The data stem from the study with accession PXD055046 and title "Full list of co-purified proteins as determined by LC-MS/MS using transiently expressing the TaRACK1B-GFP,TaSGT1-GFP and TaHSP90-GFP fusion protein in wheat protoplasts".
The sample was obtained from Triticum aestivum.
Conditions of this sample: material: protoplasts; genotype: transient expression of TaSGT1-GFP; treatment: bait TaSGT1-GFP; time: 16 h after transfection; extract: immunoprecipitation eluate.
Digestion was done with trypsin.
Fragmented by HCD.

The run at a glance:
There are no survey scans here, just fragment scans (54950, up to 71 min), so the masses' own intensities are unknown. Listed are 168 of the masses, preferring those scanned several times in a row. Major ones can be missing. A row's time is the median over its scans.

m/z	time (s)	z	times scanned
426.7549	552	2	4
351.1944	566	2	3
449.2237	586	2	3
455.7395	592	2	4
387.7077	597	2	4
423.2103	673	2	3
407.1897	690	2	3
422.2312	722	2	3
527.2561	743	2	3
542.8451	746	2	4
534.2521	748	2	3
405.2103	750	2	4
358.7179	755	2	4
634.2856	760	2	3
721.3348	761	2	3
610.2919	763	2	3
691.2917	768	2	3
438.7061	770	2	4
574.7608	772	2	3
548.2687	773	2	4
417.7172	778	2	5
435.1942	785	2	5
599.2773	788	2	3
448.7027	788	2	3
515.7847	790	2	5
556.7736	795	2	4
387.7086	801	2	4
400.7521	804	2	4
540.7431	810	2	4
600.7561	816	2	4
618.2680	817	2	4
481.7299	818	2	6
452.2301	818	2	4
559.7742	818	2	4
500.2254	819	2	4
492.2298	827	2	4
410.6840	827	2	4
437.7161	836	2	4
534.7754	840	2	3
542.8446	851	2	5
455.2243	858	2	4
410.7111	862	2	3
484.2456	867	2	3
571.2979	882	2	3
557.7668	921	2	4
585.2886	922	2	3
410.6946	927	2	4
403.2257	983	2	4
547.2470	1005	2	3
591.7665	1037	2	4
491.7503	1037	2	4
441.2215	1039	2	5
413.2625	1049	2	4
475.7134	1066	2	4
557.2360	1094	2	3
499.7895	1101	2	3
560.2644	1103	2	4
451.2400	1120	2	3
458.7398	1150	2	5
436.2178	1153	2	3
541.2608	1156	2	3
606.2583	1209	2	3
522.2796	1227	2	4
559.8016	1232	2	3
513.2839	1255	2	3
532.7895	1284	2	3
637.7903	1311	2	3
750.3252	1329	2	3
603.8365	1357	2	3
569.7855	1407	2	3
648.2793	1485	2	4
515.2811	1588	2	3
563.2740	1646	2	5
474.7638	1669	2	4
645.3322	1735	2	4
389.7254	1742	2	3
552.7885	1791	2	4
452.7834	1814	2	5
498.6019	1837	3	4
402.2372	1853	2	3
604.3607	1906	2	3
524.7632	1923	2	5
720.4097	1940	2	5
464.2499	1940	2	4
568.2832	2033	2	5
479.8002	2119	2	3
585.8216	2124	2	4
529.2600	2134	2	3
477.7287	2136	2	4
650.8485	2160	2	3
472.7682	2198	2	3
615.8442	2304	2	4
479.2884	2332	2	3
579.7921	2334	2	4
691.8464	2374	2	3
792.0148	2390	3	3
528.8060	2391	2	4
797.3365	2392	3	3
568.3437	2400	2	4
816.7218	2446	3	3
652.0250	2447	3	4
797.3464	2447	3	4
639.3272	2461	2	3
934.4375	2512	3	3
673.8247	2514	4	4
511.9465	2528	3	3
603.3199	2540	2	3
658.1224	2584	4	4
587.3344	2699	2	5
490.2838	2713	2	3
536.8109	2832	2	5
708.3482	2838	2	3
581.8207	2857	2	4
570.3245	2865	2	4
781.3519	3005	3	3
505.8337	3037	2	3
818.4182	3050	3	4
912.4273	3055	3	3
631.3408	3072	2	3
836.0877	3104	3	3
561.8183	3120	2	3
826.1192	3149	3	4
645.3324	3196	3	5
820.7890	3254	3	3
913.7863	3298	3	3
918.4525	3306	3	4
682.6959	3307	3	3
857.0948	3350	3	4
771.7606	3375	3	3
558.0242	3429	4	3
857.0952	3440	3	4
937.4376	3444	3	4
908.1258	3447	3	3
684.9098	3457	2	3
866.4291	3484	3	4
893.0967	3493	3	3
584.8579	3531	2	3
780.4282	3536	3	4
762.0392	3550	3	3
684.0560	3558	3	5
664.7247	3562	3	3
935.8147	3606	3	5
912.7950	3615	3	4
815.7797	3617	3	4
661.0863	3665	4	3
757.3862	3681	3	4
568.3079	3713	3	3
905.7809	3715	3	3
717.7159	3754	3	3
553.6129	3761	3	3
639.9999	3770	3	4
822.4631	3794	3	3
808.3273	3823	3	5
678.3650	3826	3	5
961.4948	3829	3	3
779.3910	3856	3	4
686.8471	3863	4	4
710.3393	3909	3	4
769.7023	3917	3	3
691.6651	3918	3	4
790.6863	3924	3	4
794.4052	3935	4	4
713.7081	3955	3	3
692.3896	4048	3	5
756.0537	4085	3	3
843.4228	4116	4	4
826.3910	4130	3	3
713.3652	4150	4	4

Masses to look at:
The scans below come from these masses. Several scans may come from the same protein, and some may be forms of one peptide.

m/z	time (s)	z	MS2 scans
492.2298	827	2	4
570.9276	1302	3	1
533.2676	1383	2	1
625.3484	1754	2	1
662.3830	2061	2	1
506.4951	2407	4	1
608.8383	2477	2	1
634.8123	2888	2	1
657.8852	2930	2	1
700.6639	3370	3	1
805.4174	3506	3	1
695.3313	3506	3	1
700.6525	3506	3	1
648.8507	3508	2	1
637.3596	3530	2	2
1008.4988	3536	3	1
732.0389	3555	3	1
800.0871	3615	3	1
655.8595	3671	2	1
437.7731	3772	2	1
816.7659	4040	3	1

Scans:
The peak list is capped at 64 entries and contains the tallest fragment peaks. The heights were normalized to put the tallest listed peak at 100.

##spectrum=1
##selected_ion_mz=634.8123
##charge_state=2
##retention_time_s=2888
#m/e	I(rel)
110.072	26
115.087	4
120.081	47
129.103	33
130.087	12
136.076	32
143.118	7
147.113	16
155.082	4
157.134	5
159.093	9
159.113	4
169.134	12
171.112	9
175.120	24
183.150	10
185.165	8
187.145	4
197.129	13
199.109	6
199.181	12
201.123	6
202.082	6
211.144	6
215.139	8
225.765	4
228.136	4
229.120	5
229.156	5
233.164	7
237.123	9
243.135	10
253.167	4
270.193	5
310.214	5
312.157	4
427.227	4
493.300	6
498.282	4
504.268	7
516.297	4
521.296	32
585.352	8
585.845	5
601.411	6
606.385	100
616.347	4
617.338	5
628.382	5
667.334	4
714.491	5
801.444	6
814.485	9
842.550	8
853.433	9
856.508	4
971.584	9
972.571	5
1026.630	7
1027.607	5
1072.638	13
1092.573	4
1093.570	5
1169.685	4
Fragment matches: 147.113: y1 +K | 667.334: y5 | 202.082: b2 +SN | 129.103: y1-H2O | 130.087: y1-NH3 | 136.076: immonium Y | 159.093: immonium W
Sequences that fit: {"SNTLWDEYIK": "90%"}

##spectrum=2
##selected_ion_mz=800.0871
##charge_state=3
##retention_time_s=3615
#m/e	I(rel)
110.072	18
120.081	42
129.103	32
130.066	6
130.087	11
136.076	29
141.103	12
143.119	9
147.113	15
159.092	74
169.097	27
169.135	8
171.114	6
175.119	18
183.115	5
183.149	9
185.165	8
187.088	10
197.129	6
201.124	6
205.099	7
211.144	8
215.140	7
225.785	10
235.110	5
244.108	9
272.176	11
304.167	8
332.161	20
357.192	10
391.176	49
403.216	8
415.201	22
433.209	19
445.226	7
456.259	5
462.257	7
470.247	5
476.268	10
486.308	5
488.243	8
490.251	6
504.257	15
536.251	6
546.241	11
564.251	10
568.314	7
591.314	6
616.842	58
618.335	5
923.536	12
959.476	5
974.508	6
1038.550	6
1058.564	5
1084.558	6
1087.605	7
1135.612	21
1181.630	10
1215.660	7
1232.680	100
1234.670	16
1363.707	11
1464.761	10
Fragment matches: 175.119: y1 +R | 923.536: y8 | 1038.550: y9 +D | 1135.612: y10 +P | 568.314: y10++ | 1232.680: y11 +P | 616.842: y11++ | 1363.707: y12 +M | 1464.761: y13 +T | 205.099: b2 +FG | 391.176: b3 +W | 504.257: b4 +I | 1215.660: y11-NH3 | 187.088: b2-H2O | 476.268: a4 | 141.103: int. PA-CO | 169.097: int. PA | 169.135: int. VP-CO | 197.129: int. VP | 201.124: int. VT | 244.108: int. GW | 332.161: int. PAY | 357.192: int. GWI | 433.209: int. PAYT | 456.259: int. GWIV | 564.251: int. PAYTM | 110.072: immonium H | 120.081: immonium F | 136.076: immonium Y | 159.092: immonium W
Sequences that fit: {"FGWIVPAYTMPPDAQHVTVLR": "55%", "FGWIVPAYTMPPNAEHVTVLR": "45%"}

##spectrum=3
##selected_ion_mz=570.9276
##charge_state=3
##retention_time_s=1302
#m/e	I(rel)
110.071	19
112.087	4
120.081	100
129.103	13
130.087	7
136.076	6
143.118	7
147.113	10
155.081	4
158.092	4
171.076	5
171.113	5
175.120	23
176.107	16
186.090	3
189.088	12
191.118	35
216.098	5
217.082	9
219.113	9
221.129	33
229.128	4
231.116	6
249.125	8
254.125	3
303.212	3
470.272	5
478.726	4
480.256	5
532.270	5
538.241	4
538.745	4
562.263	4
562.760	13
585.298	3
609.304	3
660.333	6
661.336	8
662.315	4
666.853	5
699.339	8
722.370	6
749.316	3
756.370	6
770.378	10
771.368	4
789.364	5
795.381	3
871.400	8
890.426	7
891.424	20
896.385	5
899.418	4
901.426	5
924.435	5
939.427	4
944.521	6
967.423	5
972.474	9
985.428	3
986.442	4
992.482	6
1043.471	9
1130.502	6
Fragment matches: 147.113: y1 +K | 470.272: y4 +SHV | 585.298: y5 +D | 699.339: y6 +N | 770.378: y7 +A | 899.418: y8 +E | 986.442: y9 +S | 1043.471: y10 +G | 1130.502: y11 +S | 219.113: b2 +AF | 129.103: y1-H2O | 130.087: y1-NH3 | 191.118: a2 | 110.071: immonium H | 120.081: immonium F
Sequences that fit: {"AFFTNSGSEANDSHVK": "99%"}
Another precursor seems to contribute: NRDFESFAR/2 at m/z 571.27, with 175.120: y1 | 480.256: y4 | 749.316: b6 | 756.370: y6 | 896.385: b7 | 967.423: b8

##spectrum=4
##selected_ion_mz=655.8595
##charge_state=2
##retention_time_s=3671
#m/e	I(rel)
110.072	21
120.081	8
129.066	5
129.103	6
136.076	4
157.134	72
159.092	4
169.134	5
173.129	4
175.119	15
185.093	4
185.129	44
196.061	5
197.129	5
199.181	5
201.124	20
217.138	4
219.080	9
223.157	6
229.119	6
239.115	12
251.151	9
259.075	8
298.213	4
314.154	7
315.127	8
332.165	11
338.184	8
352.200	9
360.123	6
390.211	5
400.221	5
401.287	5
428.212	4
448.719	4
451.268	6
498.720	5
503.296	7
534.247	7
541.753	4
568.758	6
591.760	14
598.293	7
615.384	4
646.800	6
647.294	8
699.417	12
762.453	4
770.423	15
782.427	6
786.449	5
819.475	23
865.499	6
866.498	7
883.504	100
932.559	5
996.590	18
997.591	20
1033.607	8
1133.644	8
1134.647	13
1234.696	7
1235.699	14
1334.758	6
Fragment matches: 175.119: y1 +R | 770.423: y6 | 883.504: y7 +I | 996.590: y8 +I | 129.066: b2 +AG | 315.127: b4 +AD | 428.212: b5 +I | 865.499: y7-H2O | 400.221: a5 | 120.081: immonium F | 136.076: immonium Y | 997.591: y8 13C
Sequences that fit: {"AGADIILTYFAR": "90%"}
Another precursor seems to contribute: EM(ox)TLGFVDLLR/2 at m/z 655.34, with 401.287: y3 | 615.384: y5 | 762.453: y6 | 819.475: y7 | 932.559: y8 | 1033.607: y9

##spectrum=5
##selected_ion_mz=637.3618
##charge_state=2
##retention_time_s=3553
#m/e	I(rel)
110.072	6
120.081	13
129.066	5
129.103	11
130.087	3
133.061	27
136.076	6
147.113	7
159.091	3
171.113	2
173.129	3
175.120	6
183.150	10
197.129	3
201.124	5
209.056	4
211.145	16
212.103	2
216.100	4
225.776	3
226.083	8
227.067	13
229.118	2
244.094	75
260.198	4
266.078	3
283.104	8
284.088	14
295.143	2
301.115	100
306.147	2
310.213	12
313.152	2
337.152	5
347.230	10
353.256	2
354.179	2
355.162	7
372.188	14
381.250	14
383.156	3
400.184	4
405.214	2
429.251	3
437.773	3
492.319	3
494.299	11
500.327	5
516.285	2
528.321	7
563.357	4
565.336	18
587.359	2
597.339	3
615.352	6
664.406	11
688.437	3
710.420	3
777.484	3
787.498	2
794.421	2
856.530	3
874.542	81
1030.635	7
Fragment matches: 147.113: y1 +K | 260.198: y2 +L | 347.230: y3 +S | 494.299: y4 +F | 565.336: y5 +A | 664.406: y6 +V | 777.484: y7 +L | 874.542: y8 +P | 437.773: y8++ | 1030.635: y10 +GV | 244.094: b2 +DQ | 301.115: b3 +G | 400.184: b4 +V | 129.103: y1-H2O | 130.087: y1-NH3 | 856.530: y8-H2O | 226.083: b2-H2O | 227.067: b2-NH3 | 283.104: b3-H2O | 284.088: b3-NH3 | 383.156: b4-NH3 | 216.100: a2 | 372.188: a4 | 171.113: int. VA | 173.129: int. SL-CO | 183.150: int. PL-CO | 197.129: int. VP | 201.124: int. SL | 211.145: int. PL | 306.147: int. AFS | 310.213: int. VPL | 381.250: int. PLVA | 405.214: int. VAFS | 528.321: int. PLVAF | 615.352: int. PLVAFS | 120.081: immonium F
Sequences that fit: {"DQGVPLVAFSLK": "99%"}

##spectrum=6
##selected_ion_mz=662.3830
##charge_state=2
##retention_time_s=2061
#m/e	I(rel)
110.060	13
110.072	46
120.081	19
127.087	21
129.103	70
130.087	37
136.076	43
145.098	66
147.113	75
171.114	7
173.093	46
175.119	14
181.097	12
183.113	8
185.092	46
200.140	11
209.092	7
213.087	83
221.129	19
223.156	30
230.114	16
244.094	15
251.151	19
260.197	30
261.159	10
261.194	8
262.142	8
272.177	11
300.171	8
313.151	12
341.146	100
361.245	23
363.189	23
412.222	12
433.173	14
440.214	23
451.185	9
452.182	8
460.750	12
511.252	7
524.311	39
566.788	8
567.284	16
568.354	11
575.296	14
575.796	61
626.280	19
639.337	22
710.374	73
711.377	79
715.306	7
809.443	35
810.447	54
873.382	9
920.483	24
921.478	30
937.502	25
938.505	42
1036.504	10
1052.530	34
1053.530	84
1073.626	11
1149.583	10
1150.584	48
Fragment matches: 147.113: y1 +K | 261.159: y2 +N | 1073.626: y10 | 251.151: b2 +HI | 129.103: y1-H2O | 130.087: y1-NH3 | 223.156: a2 | 110.072: immonium H
Sequences that fit: {"HIIVISVDSVNK": "55%", "IGSLIDSLYTIK picked at isotope +1": "25%"}

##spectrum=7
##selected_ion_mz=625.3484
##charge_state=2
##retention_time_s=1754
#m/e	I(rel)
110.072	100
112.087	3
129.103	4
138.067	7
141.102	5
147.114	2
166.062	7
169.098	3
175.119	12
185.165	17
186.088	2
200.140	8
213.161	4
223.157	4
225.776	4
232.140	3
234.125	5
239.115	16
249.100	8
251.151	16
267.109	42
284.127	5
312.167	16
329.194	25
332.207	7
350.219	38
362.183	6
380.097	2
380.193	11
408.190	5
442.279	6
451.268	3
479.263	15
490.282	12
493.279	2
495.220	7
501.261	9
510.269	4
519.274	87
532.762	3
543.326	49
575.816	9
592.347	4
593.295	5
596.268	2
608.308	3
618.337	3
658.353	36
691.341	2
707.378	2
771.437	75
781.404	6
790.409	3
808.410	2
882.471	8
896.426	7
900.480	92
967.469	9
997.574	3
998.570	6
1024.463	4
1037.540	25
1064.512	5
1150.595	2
Fragment matches: 175.119: y1 +R | 543.326: y5 | 658.353: y6 +D | 771.437: y7 +L | 900.480: y8 +E | 1037.540: y9 +H | 519.274: y9++ | 575.816: y10++ +L | 213.161: b2 +VL | 350.219: b3 +H | 479.263: b4 +E | 592.347: b5 +L | 707.378: b6 +D | 882.471: y8-H2O | 510.269: y9-H2O++ | 332.207: b3-H2O | 185.165: a2 | 451.268: a4 | 141.102: int. PA-CO | 169.098: int. PA | 223.157: int. LH-CO | 239.115: int. HE-CO | 249.100: int. HE-H2O | 251.151: int. LH | 267.109: int. HE | 362.183: int. LHE-H2O | 380.193: int. LHE | 493.279: int. LHEL | 495.220: int. HELD | 110.072: immonium H | 112.087: immonium R-NH3
Sequences that fit: {"VLHELDSLPAR": "90%"}

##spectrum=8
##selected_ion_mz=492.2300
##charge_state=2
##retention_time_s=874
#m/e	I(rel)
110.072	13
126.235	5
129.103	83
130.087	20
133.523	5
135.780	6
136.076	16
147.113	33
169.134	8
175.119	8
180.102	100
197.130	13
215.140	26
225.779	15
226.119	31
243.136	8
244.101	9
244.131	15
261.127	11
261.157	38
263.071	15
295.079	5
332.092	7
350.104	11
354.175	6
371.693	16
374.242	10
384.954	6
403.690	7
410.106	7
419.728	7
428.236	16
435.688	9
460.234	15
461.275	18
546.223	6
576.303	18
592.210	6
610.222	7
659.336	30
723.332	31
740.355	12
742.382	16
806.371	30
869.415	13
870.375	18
Fragment matches: 147.113: y1 +K | 261.157: y2 +N | 374.242: y3 +I | 461.275: y4 +S | 576.303: y5 +D | 723.332: y6 +M(ox) | 870.375: y7 +M(ox) | 435.688: y7++ | 261.127: b2 +LM(ox) | 610.222: b5 +M(ox)DS | 129.103: y1-H2O | 130.087: y1-NH3 | 244.131: y2-NH3 | 659.336: y6-CH4SO | 806.371: y7-CH4SO | 403.690: y7-CH4SO++ | 197.130: b2-CH4SO | 546.223: b5-CH4SO | 592.210: b5-H2O | 460.234: precursor-CH4SO++ | 332.092: int. M(ox)DS-H2O | 350.104: int. M(ox)DS | 410.106: int. M(ox)M(ox)D
Sequences that fit: {"LM(ox)M(ox)DSINK": "99%"}

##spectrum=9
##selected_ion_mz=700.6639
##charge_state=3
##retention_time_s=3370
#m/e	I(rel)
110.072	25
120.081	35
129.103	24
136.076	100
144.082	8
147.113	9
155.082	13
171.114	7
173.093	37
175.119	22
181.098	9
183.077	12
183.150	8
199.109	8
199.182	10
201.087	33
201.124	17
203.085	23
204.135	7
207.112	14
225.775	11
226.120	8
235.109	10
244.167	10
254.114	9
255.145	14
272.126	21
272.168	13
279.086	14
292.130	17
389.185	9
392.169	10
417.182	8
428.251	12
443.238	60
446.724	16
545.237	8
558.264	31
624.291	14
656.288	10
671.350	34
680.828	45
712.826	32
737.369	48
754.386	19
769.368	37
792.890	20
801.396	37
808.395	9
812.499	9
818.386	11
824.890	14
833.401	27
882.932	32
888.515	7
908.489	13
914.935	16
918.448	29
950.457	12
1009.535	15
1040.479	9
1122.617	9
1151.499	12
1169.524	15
Fragment matches: 175.119: y1 +R | 272.168: y2 +P | 443.238: y4 +GN | 558.264: y5 +D | 671.350: y6 +L | 818.386: y7 +M(ox) | 656.288: y11++ | 712.826: y12++ +I | 769.368: y13++ +I | 833.401: y14++ +Q | 914.935: y15++ +Y | 950.457: y16++ +A | 201.087: b2 +EA | 272.126: b3 +A | 1040.479: b9 | 1169.524: b10 +E | 255.145: y2-NH3 | 754.386: y7-CH4SO | 624.291: y11-CH4SO++ | 680.828: y12-CH4SO++ | 737.369: y13-CH4SO++ | 801.396: y14-CH4SO++ | 824.890: y14-NH3++ | 882.932: y15-CH4SO++ | 918.448: y16-CH4SO++ | 183.077: b2-H2O | 254.114: b3-H2O | 417.182: b4-H2O | 545.237: b5-H2O | 1151.499: b10-H2O | 173.093: a2 | 207.112: int. AY-CO | 235.109: int. AY | 292.130: int. YQ | 136.076: immonium Y
Sequences that fit: {"EAAYQIINDELM(ox)LDGNPR with a sodium ion in place of a proton (+21.982 Da) (unlocalised)": "90%"}

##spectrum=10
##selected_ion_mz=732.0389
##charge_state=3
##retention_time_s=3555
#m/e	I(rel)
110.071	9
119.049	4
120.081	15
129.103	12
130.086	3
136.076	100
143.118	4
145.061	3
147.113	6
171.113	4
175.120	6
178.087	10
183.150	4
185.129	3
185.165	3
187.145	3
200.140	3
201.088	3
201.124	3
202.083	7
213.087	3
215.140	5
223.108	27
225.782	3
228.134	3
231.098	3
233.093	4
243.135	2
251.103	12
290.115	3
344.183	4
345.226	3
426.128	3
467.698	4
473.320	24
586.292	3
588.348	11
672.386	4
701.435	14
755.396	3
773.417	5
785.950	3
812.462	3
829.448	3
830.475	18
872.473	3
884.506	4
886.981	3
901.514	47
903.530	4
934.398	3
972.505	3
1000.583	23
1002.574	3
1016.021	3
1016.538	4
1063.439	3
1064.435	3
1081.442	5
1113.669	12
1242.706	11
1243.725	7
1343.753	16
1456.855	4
Fragment matches: 147.113: y1 +K | 473.320: y4 +GLR | 588.348: y5 +D | 701.435: y6 +L | 830.475: y7 +E | 901.514: y8 +A | 1000.583: y9 +V | 1113.669: y10 +L | 1242.706: y11 +E | 1343.753: y12 +T | 672.386: y12++ | 1456.855: y13 +L | 785.950: y14++ +N | 829.448: y15++ +S | 972.505: y18++ +GDN | 1016.021: y19++ +S | 251.103: b2 +YS | 1081.442: b10 | 129.103: y1-H2O | 130.086: y1-NH3 | 200.140: y3-NH3++ | 812.462: y7-H2O | 233.093: b2-H2O | 290.115: b3-H2O | 934.398: b9-H2O | 1063.439: b10-H2O | 1064.435: b10-NH3 | 223.108: a2 | 143.118: int. VA-CO | 145.061: int. SG | 171.113: int. VA | 187.145: int. LT-CO | 201.088: int. AE | 202.083: int. NS | 213.087: int. TE-H2O | 215.140: int. LT | 228.134: int. NL | 231.098: int. TE | 243.135: int. EL | 344.183: int. LTE | 136.076: immonium Y
Sequences that fit: {"YSGDNSNLTELVAELDGLRK": "99%"}

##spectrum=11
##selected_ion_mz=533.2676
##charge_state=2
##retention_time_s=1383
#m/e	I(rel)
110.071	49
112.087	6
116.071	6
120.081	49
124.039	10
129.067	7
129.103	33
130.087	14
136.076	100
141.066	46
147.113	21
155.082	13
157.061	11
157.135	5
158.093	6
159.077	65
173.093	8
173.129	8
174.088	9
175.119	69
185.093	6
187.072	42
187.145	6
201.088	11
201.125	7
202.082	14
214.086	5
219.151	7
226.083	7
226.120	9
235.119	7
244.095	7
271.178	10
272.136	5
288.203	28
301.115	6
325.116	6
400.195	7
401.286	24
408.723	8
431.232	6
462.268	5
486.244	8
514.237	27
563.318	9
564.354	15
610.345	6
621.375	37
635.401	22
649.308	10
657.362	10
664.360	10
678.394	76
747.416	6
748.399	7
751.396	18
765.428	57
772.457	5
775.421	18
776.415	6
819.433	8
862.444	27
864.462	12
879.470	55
Fragment matches: 175.119: y1 +R | 288.203: y2 +I | 401.286: y3 +I | 564.354: y4 +Y | 621.375: y5 +G | 678.394: y6 +G | 765.428: y7 +S | 879.470: y8 +N | 187.072: b2 +GE | 301.115: b3 +N | 158.093: y1-NH3 | 271.178: y2-NH3 | 747.416: y7-H2O | 748.399: y7-NH3 | 862.444: y8-NH3 | 431.232: y8-H2O++ | 159.077: a2 | 174.088: int. NS-CO | 202.082: int. NS | 226.083: int. EN-H2O | 244.095: int. EN | 112.087: immonium R-NH3 | 136.076: immonium Y
Sequences that fit: {"GENSGGYIIR": "99%"}
Another precursor seems to contribute: EALSTTISSR/2 at m/z 532.78, with 201.088: b2 | 462.268: y4 | 563.318: y5 | 664.360: y6 | 751.396: y7

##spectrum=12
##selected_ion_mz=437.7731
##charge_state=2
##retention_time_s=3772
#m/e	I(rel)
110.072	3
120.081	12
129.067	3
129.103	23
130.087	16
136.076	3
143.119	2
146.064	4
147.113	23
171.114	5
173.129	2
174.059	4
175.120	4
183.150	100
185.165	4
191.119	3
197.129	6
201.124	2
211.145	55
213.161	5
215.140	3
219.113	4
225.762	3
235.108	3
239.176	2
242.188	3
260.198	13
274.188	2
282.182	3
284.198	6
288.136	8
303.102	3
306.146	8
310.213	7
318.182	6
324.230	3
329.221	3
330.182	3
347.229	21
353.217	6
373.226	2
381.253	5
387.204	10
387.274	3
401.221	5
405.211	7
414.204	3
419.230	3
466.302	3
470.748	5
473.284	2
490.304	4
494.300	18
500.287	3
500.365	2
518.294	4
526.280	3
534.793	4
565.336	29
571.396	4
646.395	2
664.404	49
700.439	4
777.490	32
Compared with scan 5, this peptide measures about 399.18 Da lighter. Recurring here: scan 5's y1, y2, y3, y4, y5, y6 and y7.
Fragment matches: 147.113: y1 +K | 260.198: y2 +L | 347.229: y3 +S | 494.300: y4 +F | 565.336: y5 +A | 664.404: y6 +V | 777.490: y7 +L | 211.145: b2 +PL | 310.213: b3 +V | 381.253: b4 +A | 129.103: y1-H2O | 130.087: y1-NH3 | 242.188: y2-H2O | 329.221: y3-H2O | 646.395: y6-H2O | 183.150: a2 | 143.119: int. VA-CO | 171.114: int. VA | 173.129: int. SL-CO | 185.165: int. LV-CO | 191.119: int. AF-CO | 201.124: int. SL | 213.161: int. LV | 219.113: int. AF | 235.108: int. FS | 284.198: int. LVA | 288.136: int. AFS-H2O | 306.146: int. AFS | 318.182: int. VAF | 405.211: int. VAFS | 419.230: int. AFSL | 120.081: immonium F
Sequences that fit: {"PLVAFSLK": "99%"}

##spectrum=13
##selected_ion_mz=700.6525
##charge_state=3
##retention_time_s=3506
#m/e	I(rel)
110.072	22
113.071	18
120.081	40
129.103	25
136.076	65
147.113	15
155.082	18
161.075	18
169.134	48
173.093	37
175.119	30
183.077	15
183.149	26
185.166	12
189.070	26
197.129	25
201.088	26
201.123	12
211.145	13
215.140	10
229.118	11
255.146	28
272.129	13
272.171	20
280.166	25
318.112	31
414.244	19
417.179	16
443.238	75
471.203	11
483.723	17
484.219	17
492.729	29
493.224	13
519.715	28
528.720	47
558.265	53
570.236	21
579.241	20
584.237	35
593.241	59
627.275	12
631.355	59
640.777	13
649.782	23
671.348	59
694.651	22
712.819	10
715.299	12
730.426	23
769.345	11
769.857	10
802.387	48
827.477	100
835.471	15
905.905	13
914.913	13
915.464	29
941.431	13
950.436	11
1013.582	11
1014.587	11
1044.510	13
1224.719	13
Same precursor as scan 9, but 2 min later. A modification may sit on another residue here, which would move the fragments between the two sites. Shared peaks include that scan's b3, y1, y2, y4, y5, y6, y12++ and y16++.
Fragment matches: 175.119: y1 +R | 272.171: y2 +P | 443.238: y4 +GN | 558.265: y5 +D | 671.348: y6 +L | 802.387: y7 +M | 915.464: y8 +L | 1044.510: y9 +E | 712.819: y12++ +IND(k) | 769.345: y13++ +I | 914.913: y15++ +YQ | 950.436: y16++ +A | 201.088: b2 +EA | 272.129: b3 +A | 255.146: y2-NH3 | 905.905: y15-H2O++ | 941.431: y16-H2O++ | 183.077: b2-H2O | 417.179: b4-H2O | 173.093: a2 | 694.651: precursor-H2O+++ | 136.076: immonium Y
Sequences that fit: {"EAAYQIINDELMLDGNPR + a potassium ion in place of a proton (+37.956 Da) (site open)": "90%"}

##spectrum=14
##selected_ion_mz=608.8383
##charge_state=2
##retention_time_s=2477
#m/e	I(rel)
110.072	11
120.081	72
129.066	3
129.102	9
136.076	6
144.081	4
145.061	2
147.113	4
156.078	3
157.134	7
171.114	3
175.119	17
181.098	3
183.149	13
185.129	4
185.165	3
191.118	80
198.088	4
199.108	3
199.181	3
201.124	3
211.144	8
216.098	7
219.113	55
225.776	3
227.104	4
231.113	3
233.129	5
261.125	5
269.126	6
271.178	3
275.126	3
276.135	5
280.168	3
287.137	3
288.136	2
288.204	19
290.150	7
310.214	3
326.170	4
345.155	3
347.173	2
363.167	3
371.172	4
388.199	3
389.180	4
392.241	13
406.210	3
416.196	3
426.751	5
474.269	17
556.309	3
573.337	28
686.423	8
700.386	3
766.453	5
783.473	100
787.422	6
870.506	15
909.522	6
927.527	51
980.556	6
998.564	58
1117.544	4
Fragment matches: 175.119: y1 +R | 288.204: y2 +I | 474.269: y4 +GE | 573.337: y5 +V | 686.423: y6 +I | 783.473: y7 +P | 392.241: y7++ | 870.506: y8 +S | 927.527: y9 +G | 998.564: y10 +A | 219.113: b2 +AF | 290.150: b3 +A | 347.173: b4 +G | 271.178: y2-NH3 | 556.309: y5-NH3 | 766.453: y7-NH3 | 426.751: y8-H2O++ | 909.522: y9-H2O | 980.556: y10-H2O | 416.196: b5-H2O | 191.118: a2 | 129.066: int. AG | 145.061: int. GS | 183.149: int. PI-CO | 198.088: int. AGS-H2O | 211.144: int. PI | 216.098: int. AGS | 276.135: int. FAG | 310.214: int. PIV | 363.167: int. FAGS | 120.081: immonium F
Sequences that fit: {"AFAGSPIVGEIR": "99%"}

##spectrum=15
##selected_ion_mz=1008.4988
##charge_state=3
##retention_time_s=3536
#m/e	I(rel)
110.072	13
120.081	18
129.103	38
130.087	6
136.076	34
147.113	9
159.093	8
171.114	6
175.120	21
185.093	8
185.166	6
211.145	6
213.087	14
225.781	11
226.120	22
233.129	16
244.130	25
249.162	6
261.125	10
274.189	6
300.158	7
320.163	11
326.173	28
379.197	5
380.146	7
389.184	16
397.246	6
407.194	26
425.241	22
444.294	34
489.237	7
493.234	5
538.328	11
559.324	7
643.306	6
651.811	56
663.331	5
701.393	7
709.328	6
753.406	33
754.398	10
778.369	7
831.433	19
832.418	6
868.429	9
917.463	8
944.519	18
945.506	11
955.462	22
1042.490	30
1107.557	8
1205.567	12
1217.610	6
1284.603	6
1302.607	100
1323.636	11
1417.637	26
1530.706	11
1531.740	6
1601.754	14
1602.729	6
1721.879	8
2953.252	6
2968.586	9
Fragment matches: 175.120: y1 +R | 274.189: y2 +V | 444.294: y4 +GI | 559.324: y5 +D | 753.406: y7 +GH | 868.429: y8 +D | 955.462: y9 +S | 1042.490: y10 +S | 1205.567: y11 +Y | 1302.607: y12 +P | 651.811: y12++ | 1417.637: y13 +D | 709.328: y13++ | 1530.706: y14 +L | 1601.754: y15 +A | 244.130: b2 +DK | 407.194: b3 +Y | 831.433: b7 | 944.519: b8 +I | 1107.557: b9 +Y | 1323.636: b11 +TD | 1721.879: b15 | 1284.603: y12-H2O | 643.306: y12-NH3++ | 226.120: b2-H2O | 389.184: b3-H2O | 379.197: a3 | 171.114: int. VA | 185.093: int. PD-CO | 213.087: int. PD | 233.129: int. YP-CO | 261.125: int. YP | 300.158: int. ALD | 326.173: int. PDI | 380.146: int. YTD | 425.241: int. PDIV | 489.237: int. YPDI | 493.234: int. IYTD | 538.328: int. PDIVI | 701.393: int. PDIVIY | 110.072: immonium H | 136.076: immonium Y
Sequences that fit: {"DKYPDIVIYTDVALDPYSSDGHDGIVR": "45%", "DKYPDLVIYTDVALDPYSSDGHDGIVR": "45%"}

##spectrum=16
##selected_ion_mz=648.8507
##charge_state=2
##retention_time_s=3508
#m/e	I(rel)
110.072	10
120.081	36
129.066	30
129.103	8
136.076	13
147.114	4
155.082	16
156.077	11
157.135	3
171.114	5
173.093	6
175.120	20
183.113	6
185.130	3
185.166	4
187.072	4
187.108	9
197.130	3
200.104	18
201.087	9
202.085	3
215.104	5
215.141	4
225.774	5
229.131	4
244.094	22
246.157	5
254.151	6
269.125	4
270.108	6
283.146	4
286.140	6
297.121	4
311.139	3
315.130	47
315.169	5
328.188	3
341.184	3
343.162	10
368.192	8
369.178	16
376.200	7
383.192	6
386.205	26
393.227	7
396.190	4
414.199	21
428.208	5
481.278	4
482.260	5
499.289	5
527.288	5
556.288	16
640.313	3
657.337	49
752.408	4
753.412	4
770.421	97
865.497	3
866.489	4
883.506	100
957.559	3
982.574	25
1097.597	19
Fragment matches: 175.120: y1 +R | 246.157: y2 +A | 393.227: y3 +F | 556.288: y4 +Y | 657.337: y5 +T | 770.421: y6 +L | 883.506: y7 +I | 982.574: y8 +V | 1097.597: y9 +D | 129.066: b2 +AG | 200.104: b3 +A | 315.130: b4 +D | 414.199: b5 +V | 527.288: b6 +I | 229.131: y2-NH3 | 376.200: y3-NH3 | 640.313: y5-NH3 | 752.408: y6-H2O | 865.497: y7-H2O | 297.121: b4-H2O | 396.190: b5-H2O | 386.205: a5 | 499.289: a6 | 187.072: int. AD | 187.108: int. DV-CO | 197.130: int. LT-H2O | 215.104: int. DV | 215.141: int. LT | 244.094: int. GAD | 283.146: int. YF-CO | 286.140: int. ADV | 311.139: int. YF | 328.188: int. DVI | 343.162: int. GADV | 120.081: immonium F | 136.076: immonium Y
Sequences that fit: {"AGADVILTYFAR": "99%"}

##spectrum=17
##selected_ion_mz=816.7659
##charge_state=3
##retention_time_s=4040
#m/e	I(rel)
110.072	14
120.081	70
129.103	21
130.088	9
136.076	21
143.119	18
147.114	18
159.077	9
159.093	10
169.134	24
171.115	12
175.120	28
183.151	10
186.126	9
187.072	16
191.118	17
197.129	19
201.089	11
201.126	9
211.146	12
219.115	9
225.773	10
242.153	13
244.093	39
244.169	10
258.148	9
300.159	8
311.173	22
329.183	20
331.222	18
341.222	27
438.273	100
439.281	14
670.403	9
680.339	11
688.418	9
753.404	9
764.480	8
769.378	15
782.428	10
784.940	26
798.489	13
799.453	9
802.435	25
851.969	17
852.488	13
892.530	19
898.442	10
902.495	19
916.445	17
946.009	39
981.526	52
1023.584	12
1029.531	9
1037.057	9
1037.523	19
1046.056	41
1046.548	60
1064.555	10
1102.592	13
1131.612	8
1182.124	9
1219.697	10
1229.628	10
Fragment matches: 147.114: y1 +K | 244.169: y2 +P | 341.222: y3 +P | 171.115: y3++ | 438.273: y4 +P | 764.480: y8 | 892.530: y10 +GA | 1023.584: y11 +M | 1219.697: y13 +PV | 1131.612: y23++ | 187.072: b2 +EG | 769.378: b8 | 916.445: b9 +F | 1029.531: b10 +I | 1229.628: b12 +AE | 129.103: y1-H2O | 130.088: y1-NH3 | 902.495: y19-H2O++ | 680.339: b7-H2O | 898.442: b9-H2O | 159.077: a2 | 120.081: immonium F
Sequences that fit: {"EGPETIAAFIAEPVMGAGGVIPPPK": "99%"}

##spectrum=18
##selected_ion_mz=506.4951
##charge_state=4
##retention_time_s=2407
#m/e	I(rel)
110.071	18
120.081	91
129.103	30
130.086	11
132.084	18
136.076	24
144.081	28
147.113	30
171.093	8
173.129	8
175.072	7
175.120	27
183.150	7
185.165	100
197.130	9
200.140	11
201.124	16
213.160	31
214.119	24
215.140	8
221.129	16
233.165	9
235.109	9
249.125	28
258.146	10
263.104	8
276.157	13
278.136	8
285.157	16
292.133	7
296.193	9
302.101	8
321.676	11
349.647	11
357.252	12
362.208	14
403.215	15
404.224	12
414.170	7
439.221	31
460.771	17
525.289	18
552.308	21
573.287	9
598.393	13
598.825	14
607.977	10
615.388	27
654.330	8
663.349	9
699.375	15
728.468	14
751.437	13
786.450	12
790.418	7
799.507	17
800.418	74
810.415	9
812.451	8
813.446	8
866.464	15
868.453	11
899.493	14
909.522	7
Fragment matches: 175.120: y1 +R | 296.193: y4++ +FLR | 404.224: y6++ +SE | 460.771: y7++ +I | 525.289: y8++ +E | 598.825: y9++ +F | 663.349: y10++ +E | 292.133: b5++ | 349.647: b6++ +D | 414.170: b7++ +E | 790.418: y6-NH3 | 175.072: a2 | 110.071: immonium H | 120.081: immonium F
Sequences that fit: {"DSSRHDEFEISEFLRR": "99%"}
Another precursor seems to contribute: VNALGALNLK/2 at m/z 506.81, with 147.113: y1 | 214.119: b2 | 285.157: b3 | 615.388: y6 | 728.468: y7 | 799.507: y8

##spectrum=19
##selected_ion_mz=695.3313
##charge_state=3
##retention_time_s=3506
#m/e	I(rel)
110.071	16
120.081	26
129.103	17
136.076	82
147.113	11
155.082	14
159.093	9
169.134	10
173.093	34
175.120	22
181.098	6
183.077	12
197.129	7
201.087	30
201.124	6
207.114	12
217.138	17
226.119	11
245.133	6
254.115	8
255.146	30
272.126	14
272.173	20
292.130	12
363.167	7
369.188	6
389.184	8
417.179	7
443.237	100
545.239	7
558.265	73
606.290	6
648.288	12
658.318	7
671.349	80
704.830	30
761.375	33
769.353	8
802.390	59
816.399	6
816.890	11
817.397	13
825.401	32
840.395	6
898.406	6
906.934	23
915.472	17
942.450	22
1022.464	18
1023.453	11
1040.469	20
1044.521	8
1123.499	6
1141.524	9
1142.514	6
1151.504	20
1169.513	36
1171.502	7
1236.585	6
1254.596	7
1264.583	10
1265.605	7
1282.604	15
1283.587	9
Against scan 9, the neutral mass is about 16.00 Da lighter. Recurring here: that scan's b3, b9, b10, y1, y2, y4, y5 and y6. Shifted by that mass, divided by the ion's charge: that scan's y7 to 802.390, y11++ to 648.288, y12++ to 704.830, y13++ to 761.375, y14++ to 825.401.
Fragment matches: 175.120: y1 +R | 272.173: y2 +P | 443.237: y4 +GN | 558.265: y5 +D | 671.349: y6 +L | 802.390: y7 +M | 915.472: y8 +L | 1044.521: y9 +E | 648.288: y11++ +ND(na) | 704.830: y12++ +I | 761.375: y13++ +I | 825.401: y14++ +Q | 906.934: y15++ +Y | 942.450: y16++ +A | 201.087: b2 +EA | 272.126: b3 +A | 1040.469: b9 | 1169.513: b10 +E | 1282.604: b11 +L | 255.146: y2-NH3 | 369.188: y3-NH3 | 816.399: y14-H2O++ | 816.890: y14-NH3++ | 183.077: b2-H2O | 254.115: b3-H2O | 417.179: b4-H2O | 545.239: b5-H2O | 658.318: b6-H2O | 1022.464: b9-H2O | 1151.504: b10-H2O | 1264.583: b11-H2O | 173.093: a2 | 1141.524: a10 | 1254.596: a11 | 217.138: int. LM-CO | 245.133: int. LM | 292.130: int. YQ | 363.167: int. AYQ | 136.076: immonium Y | 817.397: y14-NH3++ 13C
Sequences that fit: {"EAAYQIINDELMLDGNPR and a sodium ion in place of a proton (+21.982 Da), position not fixed by the fragments": "90%"}

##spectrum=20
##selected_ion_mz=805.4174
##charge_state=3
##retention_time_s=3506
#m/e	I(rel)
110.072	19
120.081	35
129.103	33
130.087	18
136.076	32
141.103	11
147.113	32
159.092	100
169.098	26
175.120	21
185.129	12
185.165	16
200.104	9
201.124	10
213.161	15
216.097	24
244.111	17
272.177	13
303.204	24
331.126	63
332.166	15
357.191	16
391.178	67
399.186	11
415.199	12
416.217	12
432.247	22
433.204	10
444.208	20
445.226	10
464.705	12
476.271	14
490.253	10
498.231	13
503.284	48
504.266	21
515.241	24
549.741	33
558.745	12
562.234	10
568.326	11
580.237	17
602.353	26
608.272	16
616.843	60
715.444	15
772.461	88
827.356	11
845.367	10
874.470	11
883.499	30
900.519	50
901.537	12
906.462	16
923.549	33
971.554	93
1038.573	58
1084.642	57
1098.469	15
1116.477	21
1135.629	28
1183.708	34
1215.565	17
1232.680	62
Fragment matches: 175.120: y1 +R | 923.549: y8 | 1038.573: y9 +D | 1135.629: y10 +P | 1232.680: y11 +P | 616.843: y11++ | 906.462: y16++ | 391.178: b3 +FGW | 504.266: b4 +I | 874.470: y16-CH4SO++ | 476.271: a4 | 357.191: int. GWI | 110.072: immonium H | 120.081: immonium F | 136.076: immonium Y | 159.092: immonium W
Sequences that fit: {"FGWIVPAYTM(ox)PPDAQHVTVLR": "85%"}

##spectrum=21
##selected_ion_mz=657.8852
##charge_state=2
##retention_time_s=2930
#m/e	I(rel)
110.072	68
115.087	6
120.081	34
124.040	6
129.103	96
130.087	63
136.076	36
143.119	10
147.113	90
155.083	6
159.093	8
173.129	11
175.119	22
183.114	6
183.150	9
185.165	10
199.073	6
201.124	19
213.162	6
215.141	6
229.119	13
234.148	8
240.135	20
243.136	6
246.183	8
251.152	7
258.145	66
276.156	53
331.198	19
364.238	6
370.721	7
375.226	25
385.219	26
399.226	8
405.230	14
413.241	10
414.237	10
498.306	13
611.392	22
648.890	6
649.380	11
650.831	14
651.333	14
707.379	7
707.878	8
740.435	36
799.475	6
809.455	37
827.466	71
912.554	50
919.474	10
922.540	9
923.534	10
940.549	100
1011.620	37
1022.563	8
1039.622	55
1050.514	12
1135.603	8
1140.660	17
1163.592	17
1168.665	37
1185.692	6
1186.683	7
Fragment matches: 147.113: y1 +K | 276.156: y2 +E | 375.226: y3 +V | 385.219: b3 +RID | 498.306: b4 +L | 611.392: b5 +L | 740.435: b6 +E | 370.721: b6++ | 827.466: b7 +S | 414.237: b7++ | 940.549: b8 +L | 1039.622: b9 +V | 1168.665: b10 +E | 129.103: y1-H2O | 130.087: y1-NH3 | 258.145: y2-H2O | 1140.660: y10-H2O | 809.455: b7-H2O | 405.230: b7-H2O++ | 922.540: b8-H2O | 799.475: a7 | 912.554: a8 | 1011.620: a9 | 648.890: precursor-H2O++ | 649.380: precursor-NH3++ | 173.129: int. SL-CO | 183.114: int. SL-H2O | 185.165: int. LV-CO | 201.124: int. SL | 213.162: int. LV | 215.141: int. LE-CO | 229.119: int. ID | 243.136: int. LE
Sequences that fit: {"RIDLLESLVEK": "99%"}

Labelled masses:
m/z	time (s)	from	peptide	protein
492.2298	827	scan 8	LM(ox)M(ox)DSINK	Glutamate decarboxylase (W5DRS3)
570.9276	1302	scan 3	AFFTNSGSEANDSHVK	TaSAG1
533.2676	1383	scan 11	GENSGGYIIR	Sucrose-phosphate synthase (A0A3B6PJ66)
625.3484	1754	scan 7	VLHELDSLPAR	-
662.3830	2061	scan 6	HIIVISVDSVNK (uncertain)	Sucrose-phosphate synthase (A0A3B6PJ66), if the peptide is right
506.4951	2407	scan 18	DSSRHDEFEISEFLRR	Glutamate decarboxylase (W5DRS3)
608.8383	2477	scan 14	AFAGSPIVGEIR	TaSAG1
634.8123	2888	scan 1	SNTLWDEYIK	Suppressor of forked domain-containing protein (A0A3B6NHU6)
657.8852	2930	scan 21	RIDLLESLVEK	Suppressor of forked domain-containing protein (A0A3B6NHU6)
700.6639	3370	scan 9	EAAYQIINDELM(ox)LDGNPR with a sodium ion in place of a proton (+21.982 Da); the site is not settled	Glutamate decarboxylase (W5DRS3)
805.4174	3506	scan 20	FGWIVPAYTM(ox)PPDAQHVTVLR	Glutamate decarboxylase (W5DRS3)
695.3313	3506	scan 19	EAAYQIINDELMLDGNPR and a sodium ion in place of a proton (+21.982 Da), position not fixed by the fragments	Glutamate decarboxylase (W5DRS3)
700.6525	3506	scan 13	EAAYQIINDELMLDGNPR, carrying a potassium ion in place of a proton (+37.956 Da) at an undetermined site	Glutamate decarboxylase (W5DRS3)
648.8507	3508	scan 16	AGADVILTYFAR	a variant or close relative of Delta-aminolevulinic acid dehydratase (A0A3B6QDX1)
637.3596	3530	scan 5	DQGVPLVAFSLK	Glutamate decarboxylase (W5DRS3)
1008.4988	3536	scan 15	DKYPDIVIYTDVALDPYSSDGHDGIVR (I or L uncertain)	Delta-aminolevulinic acid dehydratase (A0A3B6QDX1)
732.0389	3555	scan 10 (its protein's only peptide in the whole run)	YSGDNSNLTELVAELDGLRK	Uncharacterized protein (A0A3B6PRB1) (rests on one peptide)
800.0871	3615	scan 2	FGWIVPAYTMPPDAQHVTVLR (uncertain)	Glutamate decarboxylase (W5DRS3), if the peptide is right
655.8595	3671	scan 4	AGADIILTYFAR	Delta-aminolevulinic acid dehydratase (A0A3B6QDX1)
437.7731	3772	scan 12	PLVAFSLK	Glutamate decarboxylase (W5DRS3)
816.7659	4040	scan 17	EGPETIAAFIAEPVMGAGGVIPPPK	TaSAG1

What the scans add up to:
- Scans 1 and 21: 2 peptides of Suppressor of forked domain-containing protein (LOC123131708, A0A3B6NHU6). These scans cover residues 233-242 and 572-582 of its 784 residues.
- Scans 3, 14 and 17: 3 peptides of 4-aminobutyrate--pyruvate transaminase (TaSAG1, D2KZ08). These scans cover residues 161-176, 263-287 and 413-424 of its 511 residues.
- Scans 4, 15 and 16: 3 peptides of Delta-aminolevulinic acid dehydratase (LOC123143700, A0A3B6QDX1) or of its close relatives.
- Scans 5, 8, 9, 12, 13, 18, 19 and 20: 6 peptides of Glutamate decarboxylase (LOC123095925, W5DRS3). These scans cover residues 42-59, 77-84 and 372-420 of its 495 residues. Scan 2 may belong here too.